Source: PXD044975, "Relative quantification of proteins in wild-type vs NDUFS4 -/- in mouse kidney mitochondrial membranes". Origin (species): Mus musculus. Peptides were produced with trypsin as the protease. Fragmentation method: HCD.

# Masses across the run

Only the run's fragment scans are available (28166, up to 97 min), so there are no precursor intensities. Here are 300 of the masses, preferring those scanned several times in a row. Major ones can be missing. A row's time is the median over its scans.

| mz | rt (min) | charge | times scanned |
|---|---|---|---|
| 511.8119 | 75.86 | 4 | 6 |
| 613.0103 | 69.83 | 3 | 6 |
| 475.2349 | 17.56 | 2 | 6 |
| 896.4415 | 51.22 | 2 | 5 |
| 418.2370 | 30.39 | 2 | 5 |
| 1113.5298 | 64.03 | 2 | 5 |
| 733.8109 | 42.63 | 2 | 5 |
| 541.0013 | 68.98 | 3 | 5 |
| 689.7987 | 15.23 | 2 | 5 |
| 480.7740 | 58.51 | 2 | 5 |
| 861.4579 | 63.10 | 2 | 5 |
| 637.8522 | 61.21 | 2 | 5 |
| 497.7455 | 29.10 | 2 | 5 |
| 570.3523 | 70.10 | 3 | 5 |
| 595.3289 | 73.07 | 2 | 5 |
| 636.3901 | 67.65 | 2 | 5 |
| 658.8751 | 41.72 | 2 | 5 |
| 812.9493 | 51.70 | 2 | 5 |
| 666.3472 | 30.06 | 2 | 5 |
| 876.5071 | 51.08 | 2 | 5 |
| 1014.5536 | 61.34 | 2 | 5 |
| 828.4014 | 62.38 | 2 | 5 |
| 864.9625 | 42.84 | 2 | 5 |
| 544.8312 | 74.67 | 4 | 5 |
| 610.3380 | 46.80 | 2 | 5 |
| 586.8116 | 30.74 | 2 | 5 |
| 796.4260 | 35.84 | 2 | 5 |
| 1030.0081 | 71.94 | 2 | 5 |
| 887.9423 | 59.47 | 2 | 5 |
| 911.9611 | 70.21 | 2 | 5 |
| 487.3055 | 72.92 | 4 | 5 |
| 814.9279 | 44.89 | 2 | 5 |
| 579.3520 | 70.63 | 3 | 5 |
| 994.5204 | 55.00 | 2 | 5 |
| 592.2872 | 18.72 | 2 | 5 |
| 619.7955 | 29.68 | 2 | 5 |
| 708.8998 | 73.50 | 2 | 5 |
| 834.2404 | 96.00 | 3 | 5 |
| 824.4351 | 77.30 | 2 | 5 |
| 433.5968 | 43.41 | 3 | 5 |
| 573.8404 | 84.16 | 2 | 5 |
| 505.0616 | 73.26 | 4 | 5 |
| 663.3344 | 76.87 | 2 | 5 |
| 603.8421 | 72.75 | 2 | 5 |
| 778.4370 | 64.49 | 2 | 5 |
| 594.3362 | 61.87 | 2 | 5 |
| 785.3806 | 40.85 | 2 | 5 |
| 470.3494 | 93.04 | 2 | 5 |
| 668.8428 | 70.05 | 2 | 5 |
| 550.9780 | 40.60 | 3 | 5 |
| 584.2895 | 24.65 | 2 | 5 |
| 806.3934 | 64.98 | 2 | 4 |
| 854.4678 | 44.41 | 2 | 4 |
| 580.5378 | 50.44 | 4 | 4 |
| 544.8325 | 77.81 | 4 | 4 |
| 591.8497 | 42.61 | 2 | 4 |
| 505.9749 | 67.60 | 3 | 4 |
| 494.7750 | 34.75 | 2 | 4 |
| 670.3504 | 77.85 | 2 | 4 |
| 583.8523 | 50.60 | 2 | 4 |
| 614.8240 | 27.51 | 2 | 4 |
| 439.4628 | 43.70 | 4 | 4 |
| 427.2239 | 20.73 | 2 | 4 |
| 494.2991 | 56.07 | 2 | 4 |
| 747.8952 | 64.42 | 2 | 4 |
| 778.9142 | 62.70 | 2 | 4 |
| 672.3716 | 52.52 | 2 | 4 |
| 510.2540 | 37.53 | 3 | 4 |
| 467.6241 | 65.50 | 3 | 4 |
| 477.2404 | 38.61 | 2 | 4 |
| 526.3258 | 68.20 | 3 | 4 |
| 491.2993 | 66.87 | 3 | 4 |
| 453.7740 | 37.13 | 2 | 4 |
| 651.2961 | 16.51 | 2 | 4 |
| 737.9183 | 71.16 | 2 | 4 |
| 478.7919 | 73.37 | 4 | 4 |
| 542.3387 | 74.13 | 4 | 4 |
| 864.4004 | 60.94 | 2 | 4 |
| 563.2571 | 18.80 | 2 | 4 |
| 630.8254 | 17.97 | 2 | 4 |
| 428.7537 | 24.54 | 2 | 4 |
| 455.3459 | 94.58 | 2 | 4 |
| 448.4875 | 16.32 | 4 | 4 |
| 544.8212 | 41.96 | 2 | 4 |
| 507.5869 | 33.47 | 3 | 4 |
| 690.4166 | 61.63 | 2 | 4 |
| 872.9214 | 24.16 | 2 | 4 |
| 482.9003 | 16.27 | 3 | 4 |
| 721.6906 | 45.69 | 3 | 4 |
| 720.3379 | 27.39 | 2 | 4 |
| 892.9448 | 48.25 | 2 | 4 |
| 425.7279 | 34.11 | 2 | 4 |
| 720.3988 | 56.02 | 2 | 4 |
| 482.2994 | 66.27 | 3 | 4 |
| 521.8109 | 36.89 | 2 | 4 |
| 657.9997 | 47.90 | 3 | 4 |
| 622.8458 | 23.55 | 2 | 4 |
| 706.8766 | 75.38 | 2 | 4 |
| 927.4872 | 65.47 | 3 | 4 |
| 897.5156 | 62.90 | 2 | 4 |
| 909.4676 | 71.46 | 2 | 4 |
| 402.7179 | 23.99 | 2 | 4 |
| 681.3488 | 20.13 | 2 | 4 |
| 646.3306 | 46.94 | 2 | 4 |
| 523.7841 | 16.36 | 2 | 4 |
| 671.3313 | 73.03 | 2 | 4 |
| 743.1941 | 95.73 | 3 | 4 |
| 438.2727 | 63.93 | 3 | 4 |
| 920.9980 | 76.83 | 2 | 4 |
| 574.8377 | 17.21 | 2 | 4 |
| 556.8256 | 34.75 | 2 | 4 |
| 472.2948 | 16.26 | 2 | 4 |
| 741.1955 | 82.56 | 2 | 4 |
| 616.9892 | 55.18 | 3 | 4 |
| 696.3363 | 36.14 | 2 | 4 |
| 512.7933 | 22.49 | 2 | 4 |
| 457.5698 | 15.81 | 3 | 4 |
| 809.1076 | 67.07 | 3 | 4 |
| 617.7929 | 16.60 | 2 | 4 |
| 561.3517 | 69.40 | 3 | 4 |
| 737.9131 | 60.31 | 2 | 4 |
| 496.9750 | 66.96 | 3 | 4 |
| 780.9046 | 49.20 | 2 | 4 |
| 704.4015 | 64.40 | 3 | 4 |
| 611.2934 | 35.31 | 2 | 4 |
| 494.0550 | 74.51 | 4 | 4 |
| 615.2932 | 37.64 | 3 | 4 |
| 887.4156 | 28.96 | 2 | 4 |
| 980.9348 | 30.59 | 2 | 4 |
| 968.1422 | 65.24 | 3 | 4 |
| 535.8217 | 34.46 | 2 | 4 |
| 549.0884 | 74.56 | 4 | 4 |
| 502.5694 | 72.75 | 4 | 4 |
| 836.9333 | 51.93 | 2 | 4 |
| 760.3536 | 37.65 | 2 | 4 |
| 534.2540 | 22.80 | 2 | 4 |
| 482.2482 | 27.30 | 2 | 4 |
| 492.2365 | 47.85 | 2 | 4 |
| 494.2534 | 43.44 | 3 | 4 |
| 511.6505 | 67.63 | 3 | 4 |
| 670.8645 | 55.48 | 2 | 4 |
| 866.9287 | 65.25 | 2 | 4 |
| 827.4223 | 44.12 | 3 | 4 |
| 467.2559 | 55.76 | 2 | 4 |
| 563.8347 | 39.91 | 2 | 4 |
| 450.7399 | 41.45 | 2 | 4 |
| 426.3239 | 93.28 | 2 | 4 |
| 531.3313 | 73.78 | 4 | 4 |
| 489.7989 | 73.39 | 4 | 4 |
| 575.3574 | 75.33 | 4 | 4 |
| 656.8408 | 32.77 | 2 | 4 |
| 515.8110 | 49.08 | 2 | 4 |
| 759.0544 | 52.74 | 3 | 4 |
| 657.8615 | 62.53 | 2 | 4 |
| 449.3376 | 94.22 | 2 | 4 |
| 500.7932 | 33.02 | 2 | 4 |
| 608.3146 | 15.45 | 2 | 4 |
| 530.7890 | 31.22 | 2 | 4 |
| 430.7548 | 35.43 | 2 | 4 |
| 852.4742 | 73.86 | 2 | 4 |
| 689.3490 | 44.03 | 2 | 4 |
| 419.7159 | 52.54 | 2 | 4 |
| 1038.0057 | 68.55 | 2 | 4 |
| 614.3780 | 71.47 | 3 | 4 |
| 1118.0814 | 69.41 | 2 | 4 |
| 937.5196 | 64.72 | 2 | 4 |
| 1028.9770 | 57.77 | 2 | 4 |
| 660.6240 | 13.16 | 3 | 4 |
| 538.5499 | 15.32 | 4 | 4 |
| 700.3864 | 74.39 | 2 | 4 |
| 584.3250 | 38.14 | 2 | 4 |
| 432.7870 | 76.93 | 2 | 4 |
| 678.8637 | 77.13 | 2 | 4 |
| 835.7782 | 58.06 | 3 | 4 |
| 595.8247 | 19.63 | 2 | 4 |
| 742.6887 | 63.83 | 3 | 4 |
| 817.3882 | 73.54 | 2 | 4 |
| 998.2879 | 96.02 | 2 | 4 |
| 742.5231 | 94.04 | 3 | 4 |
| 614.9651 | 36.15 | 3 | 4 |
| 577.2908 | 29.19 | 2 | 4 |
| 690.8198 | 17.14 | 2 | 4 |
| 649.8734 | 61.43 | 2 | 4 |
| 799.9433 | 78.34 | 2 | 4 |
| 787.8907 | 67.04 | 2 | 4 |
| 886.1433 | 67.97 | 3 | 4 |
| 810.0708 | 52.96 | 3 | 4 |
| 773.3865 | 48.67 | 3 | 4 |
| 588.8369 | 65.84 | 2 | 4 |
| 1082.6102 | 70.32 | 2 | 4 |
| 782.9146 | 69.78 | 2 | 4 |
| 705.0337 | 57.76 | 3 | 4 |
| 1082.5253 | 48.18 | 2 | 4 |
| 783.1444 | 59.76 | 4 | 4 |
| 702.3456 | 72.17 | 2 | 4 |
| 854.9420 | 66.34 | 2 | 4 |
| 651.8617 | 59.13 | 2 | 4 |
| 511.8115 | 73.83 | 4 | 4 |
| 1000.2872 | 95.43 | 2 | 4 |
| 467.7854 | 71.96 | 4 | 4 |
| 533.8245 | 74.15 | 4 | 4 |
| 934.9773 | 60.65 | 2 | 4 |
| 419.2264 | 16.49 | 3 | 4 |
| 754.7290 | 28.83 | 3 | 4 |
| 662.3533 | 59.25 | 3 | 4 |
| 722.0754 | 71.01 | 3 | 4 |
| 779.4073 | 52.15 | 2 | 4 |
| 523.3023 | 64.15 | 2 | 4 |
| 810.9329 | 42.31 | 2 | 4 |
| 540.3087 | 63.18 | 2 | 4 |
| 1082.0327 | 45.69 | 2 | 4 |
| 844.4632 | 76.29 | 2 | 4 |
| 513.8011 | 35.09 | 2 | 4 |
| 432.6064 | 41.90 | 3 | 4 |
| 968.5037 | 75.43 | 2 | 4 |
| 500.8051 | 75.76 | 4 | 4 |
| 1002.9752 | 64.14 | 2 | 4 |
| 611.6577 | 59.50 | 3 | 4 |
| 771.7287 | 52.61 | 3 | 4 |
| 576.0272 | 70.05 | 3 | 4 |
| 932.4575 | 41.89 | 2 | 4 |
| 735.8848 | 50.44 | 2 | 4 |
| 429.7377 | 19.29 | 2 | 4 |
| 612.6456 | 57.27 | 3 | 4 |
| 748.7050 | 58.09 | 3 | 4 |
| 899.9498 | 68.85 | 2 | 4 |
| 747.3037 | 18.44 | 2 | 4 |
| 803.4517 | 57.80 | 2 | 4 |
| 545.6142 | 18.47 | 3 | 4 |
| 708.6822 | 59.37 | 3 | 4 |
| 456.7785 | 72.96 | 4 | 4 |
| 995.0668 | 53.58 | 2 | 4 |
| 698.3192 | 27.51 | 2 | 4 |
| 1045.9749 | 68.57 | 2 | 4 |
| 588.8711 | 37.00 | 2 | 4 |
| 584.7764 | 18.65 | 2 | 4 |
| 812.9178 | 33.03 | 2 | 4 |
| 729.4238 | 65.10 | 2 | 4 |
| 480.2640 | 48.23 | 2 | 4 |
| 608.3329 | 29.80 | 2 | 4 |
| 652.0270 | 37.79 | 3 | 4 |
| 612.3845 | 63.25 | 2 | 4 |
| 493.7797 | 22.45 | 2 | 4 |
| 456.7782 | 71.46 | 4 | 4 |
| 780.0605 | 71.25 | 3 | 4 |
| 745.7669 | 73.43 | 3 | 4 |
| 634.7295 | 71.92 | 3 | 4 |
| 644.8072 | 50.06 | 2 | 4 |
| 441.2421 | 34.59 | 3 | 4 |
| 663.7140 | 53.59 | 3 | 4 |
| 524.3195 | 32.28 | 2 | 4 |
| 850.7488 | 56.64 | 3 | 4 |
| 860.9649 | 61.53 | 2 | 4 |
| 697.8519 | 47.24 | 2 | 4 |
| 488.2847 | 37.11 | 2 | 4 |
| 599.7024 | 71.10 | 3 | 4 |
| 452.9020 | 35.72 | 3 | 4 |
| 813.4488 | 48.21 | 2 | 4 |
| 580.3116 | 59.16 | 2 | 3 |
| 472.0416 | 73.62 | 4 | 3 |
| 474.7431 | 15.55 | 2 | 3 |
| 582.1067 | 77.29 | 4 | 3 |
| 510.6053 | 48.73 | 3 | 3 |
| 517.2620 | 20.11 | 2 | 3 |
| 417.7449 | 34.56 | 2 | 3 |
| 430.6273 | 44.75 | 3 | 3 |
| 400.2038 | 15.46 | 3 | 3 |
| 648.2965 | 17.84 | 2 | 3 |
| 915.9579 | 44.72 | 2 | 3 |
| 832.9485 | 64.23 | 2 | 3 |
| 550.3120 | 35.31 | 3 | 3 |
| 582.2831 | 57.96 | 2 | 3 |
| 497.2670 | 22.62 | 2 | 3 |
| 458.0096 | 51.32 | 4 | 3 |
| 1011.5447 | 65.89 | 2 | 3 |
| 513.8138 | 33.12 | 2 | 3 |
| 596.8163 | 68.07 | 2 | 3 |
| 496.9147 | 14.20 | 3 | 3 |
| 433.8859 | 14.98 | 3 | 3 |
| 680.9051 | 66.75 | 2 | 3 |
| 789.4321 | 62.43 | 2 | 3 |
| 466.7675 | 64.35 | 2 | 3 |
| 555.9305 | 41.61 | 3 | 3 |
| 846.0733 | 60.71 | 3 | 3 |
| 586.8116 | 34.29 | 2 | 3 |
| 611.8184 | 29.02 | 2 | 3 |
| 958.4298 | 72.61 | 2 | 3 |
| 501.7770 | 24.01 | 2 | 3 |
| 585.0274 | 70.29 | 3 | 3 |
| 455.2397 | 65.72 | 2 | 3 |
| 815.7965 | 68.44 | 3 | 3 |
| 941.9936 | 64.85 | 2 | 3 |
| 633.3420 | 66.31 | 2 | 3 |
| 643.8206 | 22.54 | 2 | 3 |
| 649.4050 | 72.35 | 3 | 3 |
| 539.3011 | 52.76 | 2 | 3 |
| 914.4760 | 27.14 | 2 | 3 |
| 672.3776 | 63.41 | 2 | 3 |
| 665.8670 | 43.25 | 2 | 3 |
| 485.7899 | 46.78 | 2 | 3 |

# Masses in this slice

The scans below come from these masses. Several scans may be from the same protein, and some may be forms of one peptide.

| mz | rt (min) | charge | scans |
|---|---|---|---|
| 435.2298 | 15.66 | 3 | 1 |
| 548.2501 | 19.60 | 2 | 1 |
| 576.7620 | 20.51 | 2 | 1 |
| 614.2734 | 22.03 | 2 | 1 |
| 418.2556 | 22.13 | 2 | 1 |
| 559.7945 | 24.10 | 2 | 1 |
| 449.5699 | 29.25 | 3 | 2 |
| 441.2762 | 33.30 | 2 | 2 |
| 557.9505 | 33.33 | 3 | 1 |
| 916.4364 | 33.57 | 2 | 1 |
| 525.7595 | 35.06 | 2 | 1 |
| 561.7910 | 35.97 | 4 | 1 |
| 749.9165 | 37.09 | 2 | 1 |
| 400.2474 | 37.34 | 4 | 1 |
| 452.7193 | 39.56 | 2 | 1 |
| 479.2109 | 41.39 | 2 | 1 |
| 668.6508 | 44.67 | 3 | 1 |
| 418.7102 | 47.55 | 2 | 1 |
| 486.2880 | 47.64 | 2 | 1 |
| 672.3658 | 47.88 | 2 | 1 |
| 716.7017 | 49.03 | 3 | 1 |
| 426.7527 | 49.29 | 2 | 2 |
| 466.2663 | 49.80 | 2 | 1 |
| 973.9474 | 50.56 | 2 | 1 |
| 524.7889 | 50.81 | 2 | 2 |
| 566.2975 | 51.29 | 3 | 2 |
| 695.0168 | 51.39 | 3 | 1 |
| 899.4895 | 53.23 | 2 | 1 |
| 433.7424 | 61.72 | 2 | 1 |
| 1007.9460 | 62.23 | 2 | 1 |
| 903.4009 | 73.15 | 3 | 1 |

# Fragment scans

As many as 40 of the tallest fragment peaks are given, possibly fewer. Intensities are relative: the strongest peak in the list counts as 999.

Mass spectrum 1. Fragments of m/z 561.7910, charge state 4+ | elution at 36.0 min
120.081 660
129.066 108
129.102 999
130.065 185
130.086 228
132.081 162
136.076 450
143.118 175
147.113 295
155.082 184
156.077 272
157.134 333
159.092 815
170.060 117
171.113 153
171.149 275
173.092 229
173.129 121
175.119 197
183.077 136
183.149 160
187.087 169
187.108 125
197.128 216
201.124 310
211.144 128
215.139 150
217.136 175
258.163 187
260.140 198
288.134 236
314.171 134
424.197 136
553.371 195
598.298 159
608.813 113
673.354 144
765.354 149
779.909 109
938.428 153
Proposed peptide: EATWVVDVKN(+0.98)GKGSVLPNSDK (55%)
Protein: Sterol carrier protein 2 (Scp2, P32020), if the peptide is right
Assignments:
129.102 y1-H2O
130.086 y1-NH3
147.113 y1
159.092 imm. W
173.092 a2
183.077 b2-H2O
314.171 int(VVD)
608.813 y12^2+
673.354 y6
779.909 y15^2+

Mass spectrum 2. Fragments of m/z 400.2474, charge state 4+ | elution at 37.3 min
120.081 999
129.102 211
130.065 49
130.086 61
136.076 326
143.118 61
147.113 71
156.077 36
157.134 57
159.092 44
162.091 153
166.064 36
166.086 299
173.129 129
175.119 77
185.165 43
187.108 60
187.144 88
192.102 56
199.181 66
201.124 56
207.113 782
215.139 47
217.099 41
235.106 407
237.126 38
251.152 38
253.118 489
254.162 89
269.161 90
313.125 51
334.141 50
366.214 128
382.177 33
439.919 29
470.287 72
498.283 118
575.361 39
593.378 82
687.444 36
Proposed peptide: YTSIVTLVKPHLVK (60%)
Protein: Coenzyme Q-binding protein COQ10 homolog B, mitochondrial (Coq10b, Q3THF9), if the peptide is right
Assignments:
129.102 y1-H2O
130.086 y1-NH3
136.076 imm. Y
147.113 y1
237.126 a2
334.141 b3-H2O
593.378 y5

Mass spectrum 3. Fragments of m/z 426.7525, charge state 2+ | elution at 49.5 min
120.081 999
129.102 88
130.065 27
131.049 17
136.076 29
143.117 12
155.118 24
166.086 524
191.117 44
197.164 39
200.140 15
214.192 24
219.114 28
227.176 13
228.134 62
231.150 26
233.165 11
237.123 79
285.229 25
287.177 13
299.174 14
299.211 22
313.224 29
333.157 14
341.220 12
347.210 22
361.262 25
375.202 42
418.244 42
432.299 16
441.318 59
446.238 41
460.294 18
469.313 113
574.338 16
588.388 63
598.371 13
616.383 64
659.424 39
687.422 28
Proposed peptide: KIGGIFAF (90%)
Protein: Sterol carrier protein 2 (Scp2, P32020)
Assignments:
120.081 imm. F
166.086 y1
214.192 a2
219.114 y2-H2O
228.134 int(IGG)
237.123 y2
299.211 b3
341.220 int(IGGI)
375.202 int(GGIF)
418.244 prec-NH3^2+
441.318 a5
469.313 b5
588.388 a6
598.371 b6-H2O
616.383 b6
659.424 a7
687.422 b7

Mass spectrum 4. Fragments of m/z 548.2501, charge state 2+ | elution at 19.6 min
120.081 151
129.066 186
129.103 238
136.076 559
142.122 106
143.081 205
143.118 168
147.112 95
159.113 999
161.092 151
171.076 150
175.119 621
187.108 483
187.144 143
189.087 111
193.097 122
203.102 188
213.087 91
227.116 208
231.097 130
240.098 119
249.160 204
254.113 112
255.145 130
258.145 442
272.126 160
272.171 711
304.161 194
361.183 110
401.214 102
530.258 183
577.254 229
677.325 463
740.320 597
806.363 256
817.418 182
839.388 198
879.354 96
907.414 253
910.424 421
Proposed peptide: STTEFEEPR (99%)
Protein: Alpha-2-macroglobulin receptor-associated protein (Lrpap1, P55302)
Assignments:
120.081 imm. F
161.092 a2
171.076 b2-H2O
175.119 y1
189.087 b2
255.145 y2-NH3
272.126 b3-H2O
272.171 y2
401.214 y3
530.258 y4
677.325 y5
806.363 y6
907.414 y7

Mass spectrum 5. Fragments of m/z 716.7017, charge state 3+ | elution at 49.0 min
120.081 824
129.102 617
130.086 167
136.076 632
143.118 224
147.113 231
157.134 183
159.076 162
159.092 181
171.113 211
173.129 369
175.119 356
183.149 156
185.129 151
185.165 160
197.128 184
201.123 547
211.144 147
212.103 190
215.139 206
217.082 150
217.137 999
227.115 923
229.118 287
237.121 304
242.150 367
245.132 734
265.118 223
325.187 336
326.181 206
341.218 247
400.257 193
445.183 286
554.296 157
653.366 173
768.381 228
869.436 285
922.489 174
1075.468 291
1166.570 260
Proposed peptide: LQVEHTVTEEITDVDLVHA (99%)
Protein: Pyruvate carboxylase, mitochondrial (Pc, Q05920)
Assignments:
227.115 y2
242.150 b2
326.181 y3
341.218 b3
554.296 y5
653.366 y6
768.381 y7
869.436 y8
1166.570 b10

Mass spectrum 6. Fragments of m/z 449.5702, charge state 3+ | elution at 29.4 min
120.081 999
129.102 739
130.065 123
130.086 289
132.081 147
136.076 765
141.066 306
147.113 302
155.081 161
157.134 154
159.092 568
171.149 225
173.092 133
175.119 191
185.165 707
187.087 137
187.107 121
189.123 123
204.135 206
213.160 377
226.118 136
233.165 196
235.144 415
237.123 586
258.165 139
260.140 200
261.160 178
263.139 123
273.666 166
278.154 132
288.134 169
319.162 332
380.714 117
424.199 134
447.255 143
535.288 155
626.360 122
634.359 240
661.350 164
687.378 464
Proposed peptide: EATWVVDVKN(+0.98)GK (99%)
Protein: Sterol carrier protein 2 (Scp2, P32020)
Assignments:
129.102 y1-H2O
130.086 y1-NH3
147.113 y1
159.092 imm. W
173.092 a2
187.107 y2-NH3
204.135 y2
273.666 y5^2+
319.162 y3
380.714 y7^2+
447.255 y4
661.350 y6

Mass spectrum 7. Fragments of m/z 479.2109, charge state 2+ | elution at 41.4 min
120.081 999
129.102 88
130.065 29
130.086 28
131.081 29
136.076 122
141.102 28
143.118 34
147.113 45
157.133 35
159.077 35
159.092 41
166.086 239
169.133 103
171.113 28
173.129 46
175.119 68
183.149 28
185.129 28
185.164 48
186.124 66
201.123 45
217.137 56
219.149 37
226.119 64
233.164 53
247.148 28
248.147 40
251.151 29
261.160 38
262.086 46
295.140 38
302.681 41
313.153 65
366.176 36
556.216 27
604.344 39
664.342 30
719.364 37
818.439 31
Proposed peptide: M(+15.99)NPQSAFF (40%)
Protein: Sterol carrier protein 2 (Scp2, P32020), if the peptide is right
Assignments:
120.081 imm. F
131.081 int(SA-CO)
159.077 int(SA)
166.086 y1
226.119 int(PQ)
262.086 b2
295.140 b3-CH4SO
313.153 y2
556.216 b5-H2O

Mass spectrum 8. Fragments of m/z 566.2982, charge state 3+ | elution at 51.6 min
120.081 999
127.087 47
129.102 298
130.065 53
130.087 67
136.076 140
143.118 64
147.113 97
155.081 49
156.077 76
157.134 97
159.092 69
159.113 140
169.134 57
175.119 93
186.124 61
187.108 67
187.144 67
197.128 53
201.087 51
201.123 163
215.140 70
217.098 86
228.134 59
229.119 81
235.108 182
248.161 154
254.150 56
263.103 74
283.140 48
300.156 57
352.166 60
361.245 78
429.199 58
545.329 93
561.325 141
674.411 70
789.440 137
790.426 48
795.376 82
Proposed peptide: FDGKFEALDLAELTK (99%)
Protein: FUN14 domain-containing protein 2 (Fundc2, Q9D6K8)
Assignments:
120.081 imm. F
129.102 y1-H2O
130.087 y1-NH3
147.113 y1
186.124 int(GK)
187.144 int(LT-CO)
197.128 int(LT-H2O)
201.087 int(EA)
201.123 int(LD-CO)
215.140 int(LT)
229.119 int(LD)
235.108 a2
248.161 y2
263.103 b2
300.156 int(ALD)
361.245 y3
429.199 int(EALD)
561.325 y5
674.411 y6
789.440 y7

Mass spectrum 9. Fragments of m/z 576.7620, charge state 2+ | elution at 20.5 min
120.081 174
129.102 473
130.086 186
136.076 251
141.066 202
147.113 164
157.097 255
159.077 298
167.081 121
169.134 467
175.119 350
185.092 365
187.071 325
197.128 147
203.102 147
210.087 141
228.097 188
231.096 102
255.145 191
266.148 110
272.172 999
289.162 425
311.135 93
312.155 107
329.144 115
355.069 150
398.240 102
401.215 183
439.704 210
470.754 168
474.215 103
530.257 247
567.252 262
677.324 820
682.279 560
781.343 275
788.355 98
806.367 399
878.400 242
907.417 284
Against scan 4, the neutral mass is about 57.02 Da heavier. Recurring here: that scan's y1, y2, y3, y4, y5, y6 and y7.
Proposed peptide: GSTTEFEEPR (99%)
Protein: Alpha-2-macroglobulin receptor-associated protein (Lrpap1, P55302)
Assignments:
120.081 imm. F
175.119 y1
228.097 b3-H2O
255.145 y2-NH3
272.172 y2
329.144 b4-H2O
401.215 y3
530.257 y4
677.324 y5
788.355 y6-H2O
806.367 y6
907.417 y7

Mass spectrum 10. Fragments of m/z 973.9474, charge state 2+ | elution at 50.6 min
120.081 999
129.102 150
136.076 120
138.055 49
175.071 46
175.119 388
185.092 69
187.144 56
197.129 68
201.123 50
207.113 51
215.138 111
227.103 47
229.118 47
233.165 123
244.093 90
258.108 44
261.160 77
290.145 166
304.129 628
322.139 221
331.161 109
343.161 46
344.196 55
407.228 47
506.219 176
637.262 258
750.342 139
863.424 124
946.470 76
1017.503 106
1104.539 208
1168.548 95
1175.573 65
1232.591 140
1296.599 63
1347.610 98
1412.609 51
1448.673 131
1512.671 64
Proposed peptide: SSFLTDGASAM(+15.99)LIMSEDR (99%)
Protein: Trifunctional enzyme subunit beta, mitochondrial (Hadhb, Q99JY0)
Assignments:
120.081 imm. F
175.071 b2
175.119 y1
187.144 int(LT-CO)
197.129 int(LT-H2O)
215.138 int(LT)
233.165 int(FL-CO)
244.093 int(DGA)
261.160 int(FL)
290.145 y2
304.129 b3-H2O
322.139 b3
506.219 y4
637.262 y5
750.342 y6
863.424 y7
946.470 y8-CH4SO
1017.503 y9-CH4SO
1104.539 y10-CH4SO
1168.548 y10
1175.573 y11-CH4SO
1232.591 y12-CH4SO
1296.599 y12
1448.673 y14-CH4SO
1512.671 y14

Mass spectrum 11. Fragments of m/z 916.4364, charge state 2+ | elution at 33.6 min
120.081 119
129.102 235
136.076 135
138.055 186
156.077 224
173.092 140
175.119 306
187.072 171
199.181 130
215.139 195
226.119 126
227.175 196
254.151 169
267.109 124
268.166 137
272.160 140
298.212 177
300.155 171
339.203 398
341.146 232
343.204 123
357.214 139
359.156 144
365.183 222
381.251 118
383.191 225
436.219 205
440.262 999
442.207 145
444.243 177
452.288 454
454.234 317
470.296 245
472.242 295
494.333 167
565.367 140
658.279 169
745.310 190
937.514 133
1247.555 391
Proposed peptide: EGITAIGGTSSISSEGTQH (90%)
Protein: Plastin-1 (Pls1, Q3V0K9)
Assignments:
156.077 y1
187.072 b2
267.109 y2-NH3
272.160 a3
300.155 b3
383.191 b4-H2O
442.207 y4
444.243 a5
454.234 b5-H2O
472.242 b5
658.279 y6
745.310 y7
1247.555 y13

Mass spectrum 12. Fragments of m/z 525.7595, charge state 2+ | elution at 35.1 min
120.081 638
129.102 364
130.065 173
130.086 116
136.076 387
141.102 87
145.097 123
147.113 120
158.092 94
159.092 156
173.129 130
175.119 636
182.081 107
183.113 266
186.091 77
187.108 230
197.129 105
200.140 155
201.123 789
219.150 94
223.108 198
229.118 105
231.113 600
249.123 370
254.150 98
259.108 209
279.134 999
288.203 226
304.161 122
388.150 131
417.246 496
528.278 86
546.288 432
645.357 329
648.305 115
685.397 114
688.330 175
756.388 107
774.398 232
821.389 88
Proposed peptide: EFEVELER (99%)
Protein: Pyruvate carboxylase, mitochondrial (Pc, Q05920)
Assignments:
120.081 imm. F
158.092 y1-NH3
175.119 y1
249.123 a2
259.108 b2-H2O
304.161 y2
388.150 b3-H2O
417.246 y3
528.278 y4-H2O
546.288 y4
645.357 y5
756.388 y6-H2O
774.398 y6

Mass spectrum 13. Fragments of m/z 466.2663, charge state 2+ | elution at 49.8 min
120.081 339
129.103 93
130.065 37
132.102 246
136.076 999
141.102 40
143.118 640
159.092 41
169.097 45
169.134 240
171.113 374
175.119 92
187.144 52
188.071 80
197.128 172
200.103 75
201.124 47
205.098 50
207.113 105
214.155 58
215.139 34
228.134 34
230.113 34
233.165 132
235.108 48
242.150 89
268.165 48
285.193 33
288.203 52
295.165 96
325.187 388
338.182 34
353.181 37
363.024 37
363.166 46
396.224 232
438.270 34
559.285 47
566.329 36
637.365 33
Proposed peptide: GLAPVQAYL (99%)
Protein: Pyruvate carboxylase, mitochondrial (Pc, Q05920)
Assignments:
132.102 y1
136.076 imm. Y
141.102 int(AP-CO)
143.118 a2
169.097 int(AP)
169.134 int(PV-CO)
171.113 b2
197.128 int(PV)
200.103 int(QA)
207.113 int(AY-CO)
214.155 a3
228.134 int(VQ)
235.108 int(AY)
242.150 b3
268.165 int(APV)
295.165 y2
325.187 int(PVQ)
363.166 int(QAY)
396.224 int(APVQ)
438.270 b5
559.285 int(PVQAY)
566.329 b6
637.365 b7

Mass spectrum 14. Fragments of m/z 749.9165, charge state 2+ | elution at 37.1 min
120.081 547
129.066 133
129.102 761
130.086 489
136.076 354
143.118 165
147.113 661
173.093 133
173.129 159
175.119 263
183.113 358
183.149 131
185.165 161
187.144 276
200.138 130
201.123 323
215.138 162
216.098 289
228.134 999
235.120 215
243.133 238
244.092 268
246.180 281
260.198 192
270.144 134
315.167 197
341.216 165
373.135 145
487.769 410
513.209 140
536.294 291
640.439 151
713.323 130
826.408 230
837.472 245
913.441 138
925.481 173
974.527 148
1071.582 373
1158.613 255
Proposed peptide: GAVISPHYDSLLVK (99%)
Protein: Pyruvate carboxylase, mitochondrial (Pc, Q05920)
Assignments:
129.066 b2
129.102 y1-H2O
130.086 y1-NH3
136.076 imm. Y
147.113 y1
173.129 int(IS-CO)
183.113 int(IS-H2O)
200.138 a3
201.123 int(IS)
228.134 b3
235.120 int(PH)
246.180 y2
341.216 b4
487.769 y8^2+
513.209 int(PHYD)
536.294 y9^2+
713.323 int(PHYDSL)
837.472 y7
974.527 y8
1071.582 y9
1158.613 y10

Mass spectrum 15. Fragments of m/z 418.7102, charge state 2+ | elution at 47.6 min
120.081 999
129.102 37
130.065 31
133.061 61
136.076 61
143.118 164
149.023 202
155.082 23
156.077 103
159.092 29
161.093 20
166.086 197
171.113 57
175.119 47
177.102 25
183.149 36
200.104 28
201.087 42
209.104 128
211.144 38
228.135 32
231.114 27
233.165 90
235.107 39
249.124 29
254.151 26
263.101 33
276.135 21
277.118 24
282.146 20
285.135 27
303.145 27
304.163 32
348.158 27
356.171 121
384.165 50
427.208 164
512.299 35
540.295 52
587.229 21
Proposed peptide: AHFAIMF (95%)
Protein: Cytochrome c oxidase subunit 1 (Mtco1, P00397)
Assignments:
120.081 imm. F
166.086 y1
209.104 b2
285.135 int(HF)
356.171 b3
427.208 b4
512.299 a5
540.295 b5

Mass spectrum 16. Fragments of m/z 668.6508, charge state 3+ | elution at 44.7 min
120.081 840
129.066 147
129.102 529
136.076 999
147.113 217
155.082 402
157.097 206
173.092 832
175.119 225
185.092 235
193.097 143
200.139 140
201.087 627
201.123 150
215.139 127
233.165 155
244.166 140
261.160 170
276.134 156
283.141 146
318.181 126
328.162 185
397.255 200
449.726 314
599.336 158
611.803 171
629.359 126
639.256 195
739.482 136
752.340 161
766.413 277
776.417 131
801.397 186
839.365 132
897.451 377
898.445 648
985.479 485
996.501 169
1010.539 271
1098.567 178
Proposed peptide: AEEGYENLLSPSDMAHIK (90%)
Protein: Alpha-2-macroglobulin receptor-associated protein (Lrpap1, P55302)
Assignments:
129.102 y1-H2O
136.076 imm. Y
147.113 y1
157.097 int(SP-CO)
173.092 a2
185.092 int(SP)
201.087 b2
201.123 int(LS)
397.255 y3
449.726 y8^2+
599.336 y5
639.256 int(PSDMAH)
801.397 y7
898.445 y8
985.479 y9
1098.567 y10

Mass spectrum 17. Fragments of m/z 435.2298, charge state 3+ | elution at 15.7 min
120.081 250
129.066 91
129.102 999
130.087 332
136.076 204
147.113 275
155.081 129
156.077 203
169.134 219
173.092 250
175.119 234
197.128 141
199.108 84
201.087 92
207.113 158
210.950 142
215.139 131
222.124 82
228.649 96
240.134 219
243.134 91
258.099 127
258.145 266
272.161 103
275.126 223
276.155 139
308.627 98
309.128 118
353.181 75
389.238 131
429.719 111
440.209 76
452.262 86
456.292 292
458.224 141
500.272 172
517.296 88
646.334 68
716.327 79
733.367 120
Proposed peptide: AEKELSEQIEK (99%)
Protein: Ezrin (Ezr, P26040)
Assignments:
129.102 y1-H2O
130.087 y1-NH3
147.113 y1
173.092 a2
201.087 b2
258.145 y2-H2O
276.155 y2
389.238 y3
440.209 b4-H2O
458.224 b4
500.272 y4-NH3
517.296 y4
646.334 y5
733.367 y6

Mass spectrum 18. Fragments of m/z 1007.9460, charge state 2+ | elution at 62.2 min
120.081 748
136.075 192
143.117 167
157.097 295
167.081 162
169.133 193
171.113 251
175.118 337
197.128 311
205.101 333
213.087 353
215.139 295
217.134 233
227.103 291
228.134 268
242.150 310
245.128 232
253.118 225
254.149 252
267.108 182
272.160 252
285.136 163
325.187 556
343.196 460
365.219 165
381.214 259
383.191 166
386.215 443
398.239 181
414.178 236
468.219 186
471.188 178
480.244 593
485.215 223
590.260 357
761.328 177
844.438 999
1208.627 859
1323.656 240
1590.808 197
Proposed peptide: AGLTMNDIDAFEFHEAFS (60%)
Protein: Trifunctional enzyme subunit beta, mitochondrial (Hadhb, Q99JY0), if the peptide is right
Assignments:
120.081 imm. F
242.150 b3
253.118 y2
254.149 int(GLT-H2O)
272.160 int(GLT)
325.187 b4-H2O
343.196 b4
414.178 int(EFH)
485.215 int(FHEA)
590.260 y5

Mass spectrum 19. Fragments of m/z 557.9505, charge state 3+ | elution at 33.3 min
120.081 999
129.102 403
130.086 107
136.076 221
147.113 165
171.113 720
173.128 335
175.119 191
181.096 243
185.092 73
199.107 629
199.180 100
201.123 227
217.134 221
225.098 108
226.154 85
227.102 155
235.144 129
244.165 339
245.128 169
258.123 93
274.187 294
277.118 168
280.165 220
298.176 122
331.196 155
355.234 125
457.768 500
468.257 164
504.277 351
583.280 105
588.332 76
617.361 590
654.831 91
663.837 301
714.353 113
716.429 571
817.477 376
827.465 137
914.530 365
Proposed peptide: FPTPEKEFIDHSPK (99%)
Protein: NADH dehydrogenase [ubiquinone] 1 beta subcomplex subunit 5, mitochondrial (Ndufb5, Q9CQH3)
Assignments:
120.081 imm. F
129.102 y1-H2O
130.086 y1-NH3
147.113 y1
217.134 a2
226.154 y2-H2O
244.165 y2
245.128 b2
331.196 y3
468.257 y4
583.280 y5
654.831 y11-H2O^2+
663.837 y11^2+
714.353 y12^2+

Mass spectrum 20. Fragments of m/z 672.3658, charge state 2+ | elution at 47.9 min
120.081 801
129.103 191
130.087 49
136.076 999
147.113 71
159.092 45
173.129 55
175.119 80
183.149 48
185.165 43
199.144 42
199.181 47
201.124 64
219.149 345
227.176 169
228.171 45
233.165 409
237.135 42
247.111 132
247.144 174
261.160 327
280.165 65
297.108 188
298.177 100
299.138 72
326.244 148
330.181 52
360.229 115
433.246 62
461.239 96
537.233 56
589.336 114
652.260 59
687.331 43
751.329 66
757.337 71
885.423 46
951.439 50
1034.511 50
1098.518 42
Proposed peptide: LFVVKPSLYYD (99%)
Protein: NADH dehydrogenase [ubiquinone] 1 beta subcomplex subunit 5, mitochondrial (Ndufb5, Q9CQH3)
Assignments:
120.081 imm. F
136.076 imm. Y
173.129 int(SL-CO)
199.144 int(VV)
201.124 int(SL)
219.149 int(FV-CO)
228.171 int(VK)
233.165 a2
247.144 int(FV)
261.160 b2
280.165 int(PSL-H2O)
297.108 y2
298.177 int(PSL)
360.229 b3
461.239 int(PSLY)
757.337 y6

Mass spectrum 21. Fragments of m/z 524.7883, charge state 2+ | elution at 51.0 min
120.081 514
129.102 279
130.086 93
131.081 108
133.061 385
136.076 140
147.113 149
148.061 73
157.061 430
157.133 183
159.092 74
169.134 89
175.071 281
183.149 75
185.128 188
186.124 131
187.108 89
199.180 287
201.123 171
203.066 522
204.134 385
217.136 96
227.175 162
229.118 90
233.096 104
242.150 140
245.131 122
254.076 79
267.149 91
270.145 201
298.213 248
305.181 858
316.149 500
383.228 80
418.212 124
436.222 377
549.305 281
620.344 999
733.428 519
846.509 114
Proposed peptide: SDLLALMTGK (99%)
Protein: Sterol carrier protein 2 (Scp2, P32020)
Assignments:
129.102 y1-H2O
130.086 y1-NH3
147.113 y1
157.133 int(LA-CO)
175.071 a2
185.128 int(LA)
186.124 y2-H2O
187.108 y2-NH3
199.180 int(LL-CO)
201.123 int(DL-CO)
203.066 b2
204.134 y2
217.136 int(LM-CO)
227.175 int(LL)
229.118 int(DL)
233.096 int(MT)
245.131 int(LM)
298.213 int(LLA)
305.181 y3
316.149 b3
418.212 y4-H2O
436.222 y4
549.305 y5
620.344 y6
733.428 y7
846.509 y8

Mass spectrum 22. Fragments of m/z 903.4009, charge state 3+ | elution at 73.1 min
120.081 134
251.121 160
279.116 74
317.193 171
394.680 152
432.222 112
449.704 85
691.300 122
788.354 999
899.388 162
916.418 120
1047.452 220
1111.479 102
Proposed peptide: ELSESNQEELGSQVMAEGPGESQDR as its M+2 isotope (60%)
Protein: Nucleosome assembly protein 1-like 2 (Nap1l2, P51860), if the peptide is right
Assignments:
394.680 y7^2+
691.300 y6
788.354 b7
899.388 b8-H2O

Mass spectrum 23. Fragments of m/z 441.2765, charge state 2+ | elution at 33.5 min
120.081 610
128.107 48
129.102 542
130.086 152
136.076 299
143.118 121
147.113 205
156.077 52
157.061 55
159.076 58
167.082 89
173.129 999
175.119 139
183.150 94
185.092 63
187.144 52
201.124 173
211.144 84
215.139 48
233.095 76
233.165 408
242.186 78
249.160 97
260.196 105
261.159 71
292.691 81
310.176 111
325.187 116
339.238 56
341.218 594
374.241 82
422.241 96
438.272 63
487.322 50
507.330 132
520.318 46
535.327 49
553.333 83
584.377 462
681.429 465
Proposed peptide: SLPPLNLK (99%)
Protein: Pyruvate carboxylase, mitochondrial (Pc, Q05920)
Assignments:
129.102 y1-H2O
130.086 y1-NH3
147.113 y1
173.129 a2
183.150 int(LP-CO)
201.124 b2
211.144 int(LP)
242.186 y2-H2O
260.196 y2
292.691 y5^2+
325.187 int(PLN)
341.218 y6^2+
374.241 y3
422.241 int(PPLN)
438.272 int(PLNL)
487.322 y4
535.327 int(PPLNL)
584.377 y5
681.429 y6

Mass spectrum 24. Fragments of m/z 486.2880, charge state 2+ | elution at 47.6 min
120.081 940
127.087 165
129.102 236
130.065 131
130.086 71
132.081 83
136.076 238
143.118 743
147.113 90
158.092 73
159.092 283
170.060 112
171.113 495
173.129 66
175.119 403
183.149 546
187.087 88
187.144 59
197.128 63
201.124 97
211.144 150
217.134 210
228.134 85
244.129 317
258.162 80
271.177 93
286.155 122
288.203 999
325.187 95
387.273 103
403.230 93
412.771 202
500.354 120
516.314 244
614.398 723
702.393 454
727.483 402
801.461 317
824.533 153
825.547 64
Proposed peptide: AVVWLDLR (99%)
Protein: Glycerol kinase (Gk, Q64516) (or a close relative)
Assignments:
143.118 a2
158.092 y1-NH3
159.092 imm. W
171.113 b2
175.119 y1
258.162 int(VW-CO)
271.177 y2-NH3
286.155 int(VW)
288.203 y2
403.230 y3
516.314 y4
702.393 y5
801.461 y6

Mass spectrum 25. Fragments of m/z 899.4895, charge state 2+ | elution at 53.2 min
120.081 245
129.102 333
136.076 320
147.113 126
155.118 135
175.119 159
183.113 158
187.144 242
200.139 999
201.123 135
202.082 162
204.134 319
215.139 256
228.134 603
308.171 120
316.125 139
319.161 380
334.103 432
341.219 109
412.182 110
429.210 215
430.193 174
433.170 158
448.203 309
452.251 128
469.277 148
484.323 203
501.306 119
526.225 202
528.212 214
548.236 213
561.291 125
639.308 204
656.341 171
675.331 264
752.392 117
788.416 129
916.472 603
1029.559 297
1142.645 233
Proposed peptide: VAELQDLLGQAKELDR (75%); SIERRPRRPDGSSAGR as its M+1 isotope (5%)
Protein: Microtubule-actin cross-linking factor 1, isoforms 1/2/3/4 (Macf1, Q9QXZ0), if the peptide is right
Assignments (best match):
175.119 y1
639.308 b6-NH3
752.392 b7-NH3
916.472 y8
1029.559 y9
1142.645 y10

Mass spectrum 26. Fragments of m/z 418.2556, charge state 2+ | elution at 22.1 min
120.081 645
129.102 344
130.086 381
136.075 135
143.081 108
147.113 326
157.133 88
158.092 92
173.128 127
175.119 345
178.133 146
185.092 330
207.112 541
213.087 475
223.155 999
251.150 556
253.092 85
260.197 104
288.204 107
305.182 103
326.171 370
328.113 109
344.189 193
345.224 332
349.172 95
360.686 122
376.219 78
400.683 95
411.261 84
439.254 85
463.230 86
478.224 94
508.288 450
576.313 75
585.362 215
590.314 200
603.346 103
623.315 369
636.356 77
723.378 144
Proposed peptide: HIPDIIK (90%)
Protein: Pyruvate carboxylase, mitochondrial (Pc, Q05920) (or a close relative)
Assignments:
129.102 y1-H2O
130.086 y1-NH3
147.113 y1
223.155 a2
251.150 b2
260.197 y2
326.171 int(IPD)
439.254 int(IPDI)
463.230 b4
576.313 b5
585.362 y5

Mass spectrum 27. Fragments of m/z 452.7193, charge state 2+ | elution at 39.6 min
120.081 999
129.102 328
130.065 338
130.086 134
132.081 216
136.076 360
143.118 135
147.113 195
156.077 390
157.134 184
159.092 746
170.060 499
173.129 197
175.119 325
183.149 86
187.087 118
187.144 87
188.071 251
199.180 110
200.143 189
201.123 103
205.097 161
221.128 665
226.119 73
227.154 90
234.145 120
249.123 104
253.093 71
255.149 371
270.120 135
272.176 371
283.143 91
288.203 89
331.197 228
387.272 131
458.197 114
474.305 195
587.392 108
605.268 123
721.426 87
Proposed peptide: WLFSTNH (75%)
Protein: Cytochrome c oxidase subunit 1 (Mtco1, P00397), if the peptide is right
Assignments:
120.081 imm. F
156.077 y1
159.092 imm. W
253.093 y2-NH3
270.120 y2
272.176 a2
458.197 y4
605.268 y5

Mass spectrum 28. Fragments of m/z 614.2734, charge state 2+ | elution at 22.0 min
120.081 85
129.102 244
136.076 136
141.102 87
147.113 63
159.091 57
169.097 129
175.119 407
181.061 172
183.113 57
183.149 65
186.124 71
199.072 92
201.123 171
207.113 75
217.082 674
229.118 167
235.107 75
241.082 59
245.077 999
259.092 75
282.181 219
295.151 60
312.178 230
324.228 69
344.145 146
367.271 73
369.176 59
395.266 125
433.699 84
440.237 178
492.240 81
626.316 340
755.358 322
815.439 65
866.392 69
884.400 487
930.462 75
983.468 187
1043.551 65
Proposed peptide: DEVEEWQHR (99%)
Protein: Ezrin (Ezr, P26040)
Assignments:
159.091 imm. W
175.119 y1
201.123 int(EV-CO)
217.082 a2
229.118 int(EV)
241.082 int(EE-H2O)
245.077 b2
259.092 int(EE)
295.151 y2-NH3
312.178 y2
344.145 b3
369.176 y5-H2O^2+
433.699 y6-H2O^2+
440.237 y3
492.240 y7^2+
626.316 y4
755.358 y5
866.392 y6-H2O
884.400 y6
983.468 y7

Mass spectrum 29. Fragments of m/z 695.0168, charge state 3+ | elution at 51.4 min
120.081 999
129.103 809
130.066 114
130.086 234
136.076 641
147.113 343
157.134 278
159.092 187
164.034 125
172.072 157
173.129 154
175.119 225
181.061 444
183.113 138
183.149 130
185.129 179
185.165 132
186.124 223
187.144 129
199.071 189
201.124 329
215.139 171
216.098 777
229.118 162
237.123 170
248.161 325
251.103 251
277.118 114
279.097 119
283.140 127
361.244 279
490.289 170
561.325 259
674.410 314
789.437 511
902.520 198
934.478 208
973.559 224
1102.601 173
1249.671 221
Compared with scan 8, the neutral mass is about 386.16 Da heavier. Shared peaks include that scan's y1, y2, y3, y5, y6 and y7.
Proposed peptide: SQGNFDGKFEALDLAELTK (99%)
Protein: FUN14 domain-containing protein 2 (Fundc2, Q9D6K8)
Assignments:
120.081 imm. F
129.103 y1-H2O
130.086 y1-NH3
147.113 y1
157.134 int(AL-CO)
172.072 int(GN)
185.129 int(AL)
186.124 int(GK)
187.144 int(LT-CO)
199.071 b2-NH3
201.124 int(LD-CO)
215.139 int(LT)
216.098 b2
229.118 int(LD)
248.161 y2
277.118 int(FE)
361.244 y3
490.289 y4
561.325 y5
674.410 y6
789.437 y7
902.520 y8
934.478 y17^2+
973.559 y9
1102.601 y10
1249.671 y11

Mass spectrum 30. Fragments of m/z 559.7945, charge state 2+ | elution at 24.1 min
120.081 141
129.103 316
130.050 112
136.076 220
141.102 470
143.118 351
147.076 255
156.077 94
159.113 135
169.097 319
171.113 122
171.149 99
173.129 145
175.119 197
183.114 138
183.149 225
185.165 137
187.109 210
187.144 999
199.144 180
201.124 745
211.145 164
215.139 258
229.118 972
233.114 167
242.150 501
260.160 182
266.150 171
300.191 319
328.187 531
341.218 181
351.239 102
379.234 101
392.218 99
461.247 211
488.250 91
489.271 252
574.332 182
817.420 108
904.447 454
Proposed peptide: TLSNELSQAR (99%)
Protein: Ezrin (Ezr, P26040)
Assignments:
175.119 y1
187.144 a2
215.139 b2
461.247 y4
574.332 y5
817.420 y7
904.447 y8

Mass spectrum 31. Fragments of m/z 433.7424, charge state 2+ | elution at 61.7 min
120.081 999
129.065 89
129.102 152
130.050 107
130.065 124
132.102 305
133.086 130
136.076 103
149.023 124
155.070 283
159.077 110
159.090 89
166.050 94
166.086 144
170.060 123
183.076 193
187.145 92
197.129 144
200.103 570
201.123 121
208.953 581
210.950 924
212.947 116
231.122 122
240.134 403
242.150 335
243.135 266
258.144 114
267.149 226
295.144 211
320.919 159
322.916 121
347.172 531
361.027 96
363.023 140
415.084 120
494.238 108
Proposed peptide: AQFFLQL (90%)
Protein: ER membrane protein complex subunit 1 (Emc1, Q8C7X2)
Assignments:
120.081 imm. F
132.102 y1
183.076 b2-NH3
200.103 b2
242.150 y2-H2O
243.135 y2-NH3
347.172 b3
494.238 b4

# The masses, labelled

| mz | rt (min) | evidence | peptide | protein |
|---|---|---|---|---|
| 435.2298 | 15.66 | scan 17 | AEKELSEQIEK | Ezr |
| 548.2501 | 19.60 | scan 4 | STTEFEEPR | Lrpap1 |
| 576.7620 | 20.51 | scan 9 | GSTTEFEEPR | Lrpap1 |
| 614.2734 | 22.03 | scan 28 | DEVEEWQHR | Ezr |
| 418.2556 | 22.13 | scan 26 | HIPDIIK | Pc (or a close relative) |
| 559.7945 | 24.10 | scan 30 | TLSNELSQAR | Ezr |
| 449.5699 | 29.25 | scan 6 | EATWVVDVKN(+0.98)GK | Scp2 |
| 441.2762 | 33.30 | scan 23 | SLPPLNLK | Pc |
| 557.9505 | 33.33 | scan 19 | FPTPEKEFIDHSPK | Ndufb5 |
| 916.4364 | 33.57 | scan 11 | EGITAIGGTSSISSEGTQH | Pls1 |
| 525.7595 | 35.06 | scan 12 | EFEVELER | Pc |
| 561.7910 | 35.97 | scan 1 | EATWVVDVKN(+0.98)GKGSVLPNSDK (uncertain) | Scp2, if the peptide is right |
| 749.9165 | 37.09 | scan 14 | GAVISPHYDSLLVK | Pc |
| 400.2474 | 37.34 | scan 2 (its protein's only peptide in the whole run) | YTSIVTLVKPHLVK (uncertain) | Coq10b, if the peptide is right (rests on one peptide) |
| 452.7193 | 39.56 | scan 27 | WLFSTNH (uncertain) | Mtco1, if the peptide is right |
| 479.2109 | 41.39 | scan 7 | M(+15.99)NPQSAFF (only a guess) | Scp2, if the peptide is right |
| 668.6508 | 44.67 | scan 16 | AEEGYENLLSPSDMAHIK | Lrpap1 |
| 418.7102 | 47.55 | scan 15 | AHFAIMF | Mtco1 |
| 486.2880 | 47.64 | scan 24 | AVVWLDLR | Gk (or a close relative) |
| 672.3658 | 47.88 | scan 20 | LFVVKPSLYYD | Ndufb5 |
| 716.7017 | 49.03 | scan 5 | LQVEHTVTEEITDVDLVHA | Pc |
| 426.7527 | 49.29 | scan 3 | KIGGIFAF | Scp2 |
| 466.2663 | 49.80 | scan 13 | GLAPVQAYL | Pc |
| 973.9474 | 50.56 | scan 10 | SSFLTDGASAM(+15.99)LIMSEDR | Hadhb |
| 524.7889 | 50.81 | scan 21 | SDLLALMTGK | Scp2 |
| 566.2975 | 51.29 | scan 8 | FDGKFEALDLAELTK | Fundc2 |
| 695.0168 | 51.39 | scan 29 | SQGNFDGKFEALDLAELTK | Fundc2 |
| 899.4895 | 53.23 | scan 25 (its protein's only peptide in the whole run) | VAELQDLLGQAKELDR (uncertain) | Macf1, if the peptide is right (rests on one peptide) |
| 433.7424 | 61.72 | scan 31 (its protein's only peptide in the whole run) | AQFFLQL | Emc1 (rests on one peptide) |
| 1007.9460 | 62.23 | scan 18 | AGLTMNDIDAFEFHEAFS (uncertain) | Hadhb, if the peptide is right |
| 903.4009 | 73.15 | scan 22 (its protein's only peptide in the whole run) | ELSESNQEELGSQVMAEGPGESQDR as its M+2 isotope (uncertain) | Nap1l2, if the peptide is right (rests on one peptide) |

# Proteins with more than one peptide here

- Scans 3, 6 and 21: 3 peptides of Sterol carrier protein 2 (Scp2, P32020). These scans cover residues 454-461, 471-482 and 502-511 of its 547 residues. Scans 1 and 7 may belong here too.
- Scans 4, 9 and 16: 3 peptides of Alpha-2-macroglobulin receptor-associated protein (Lrpap1, P55302). These scans cover residues 199-216 and 250-259 of its 360 residues.
- Scans 5, 12, 13, 14, 23 and 26: 6 peptides of Pyruvate carboxylase, mitochondrial (Pc, Q05920). These scans cover residues 89-104, 329-347, 415-428, 981-988 and 1047-1054 of its 1178 residues. 1 of the peptides could also come from a close relative.
- Scans 8 and 29: 2 peptides of FUN14 domain-containing protein 2 (Fundc2, Q9D6K8). These scans cover residues 5-23 of its 151 residues.
- Scans 17, 28 and 30: 3 peptides of Ezrin (Ezr, P26040). These scans cover residues 361-371, 440-448 and 533-542 of its 586 residues.
- Scans 19 and 20: 2 peptides of NADH dehydrogenase [ubiquinone] 1 beta subcomplex subunit 5, mitochondrial (Ndufb5, Q9CQH3). These scans cover residues 54-64 and 171-184 of its 189 residues.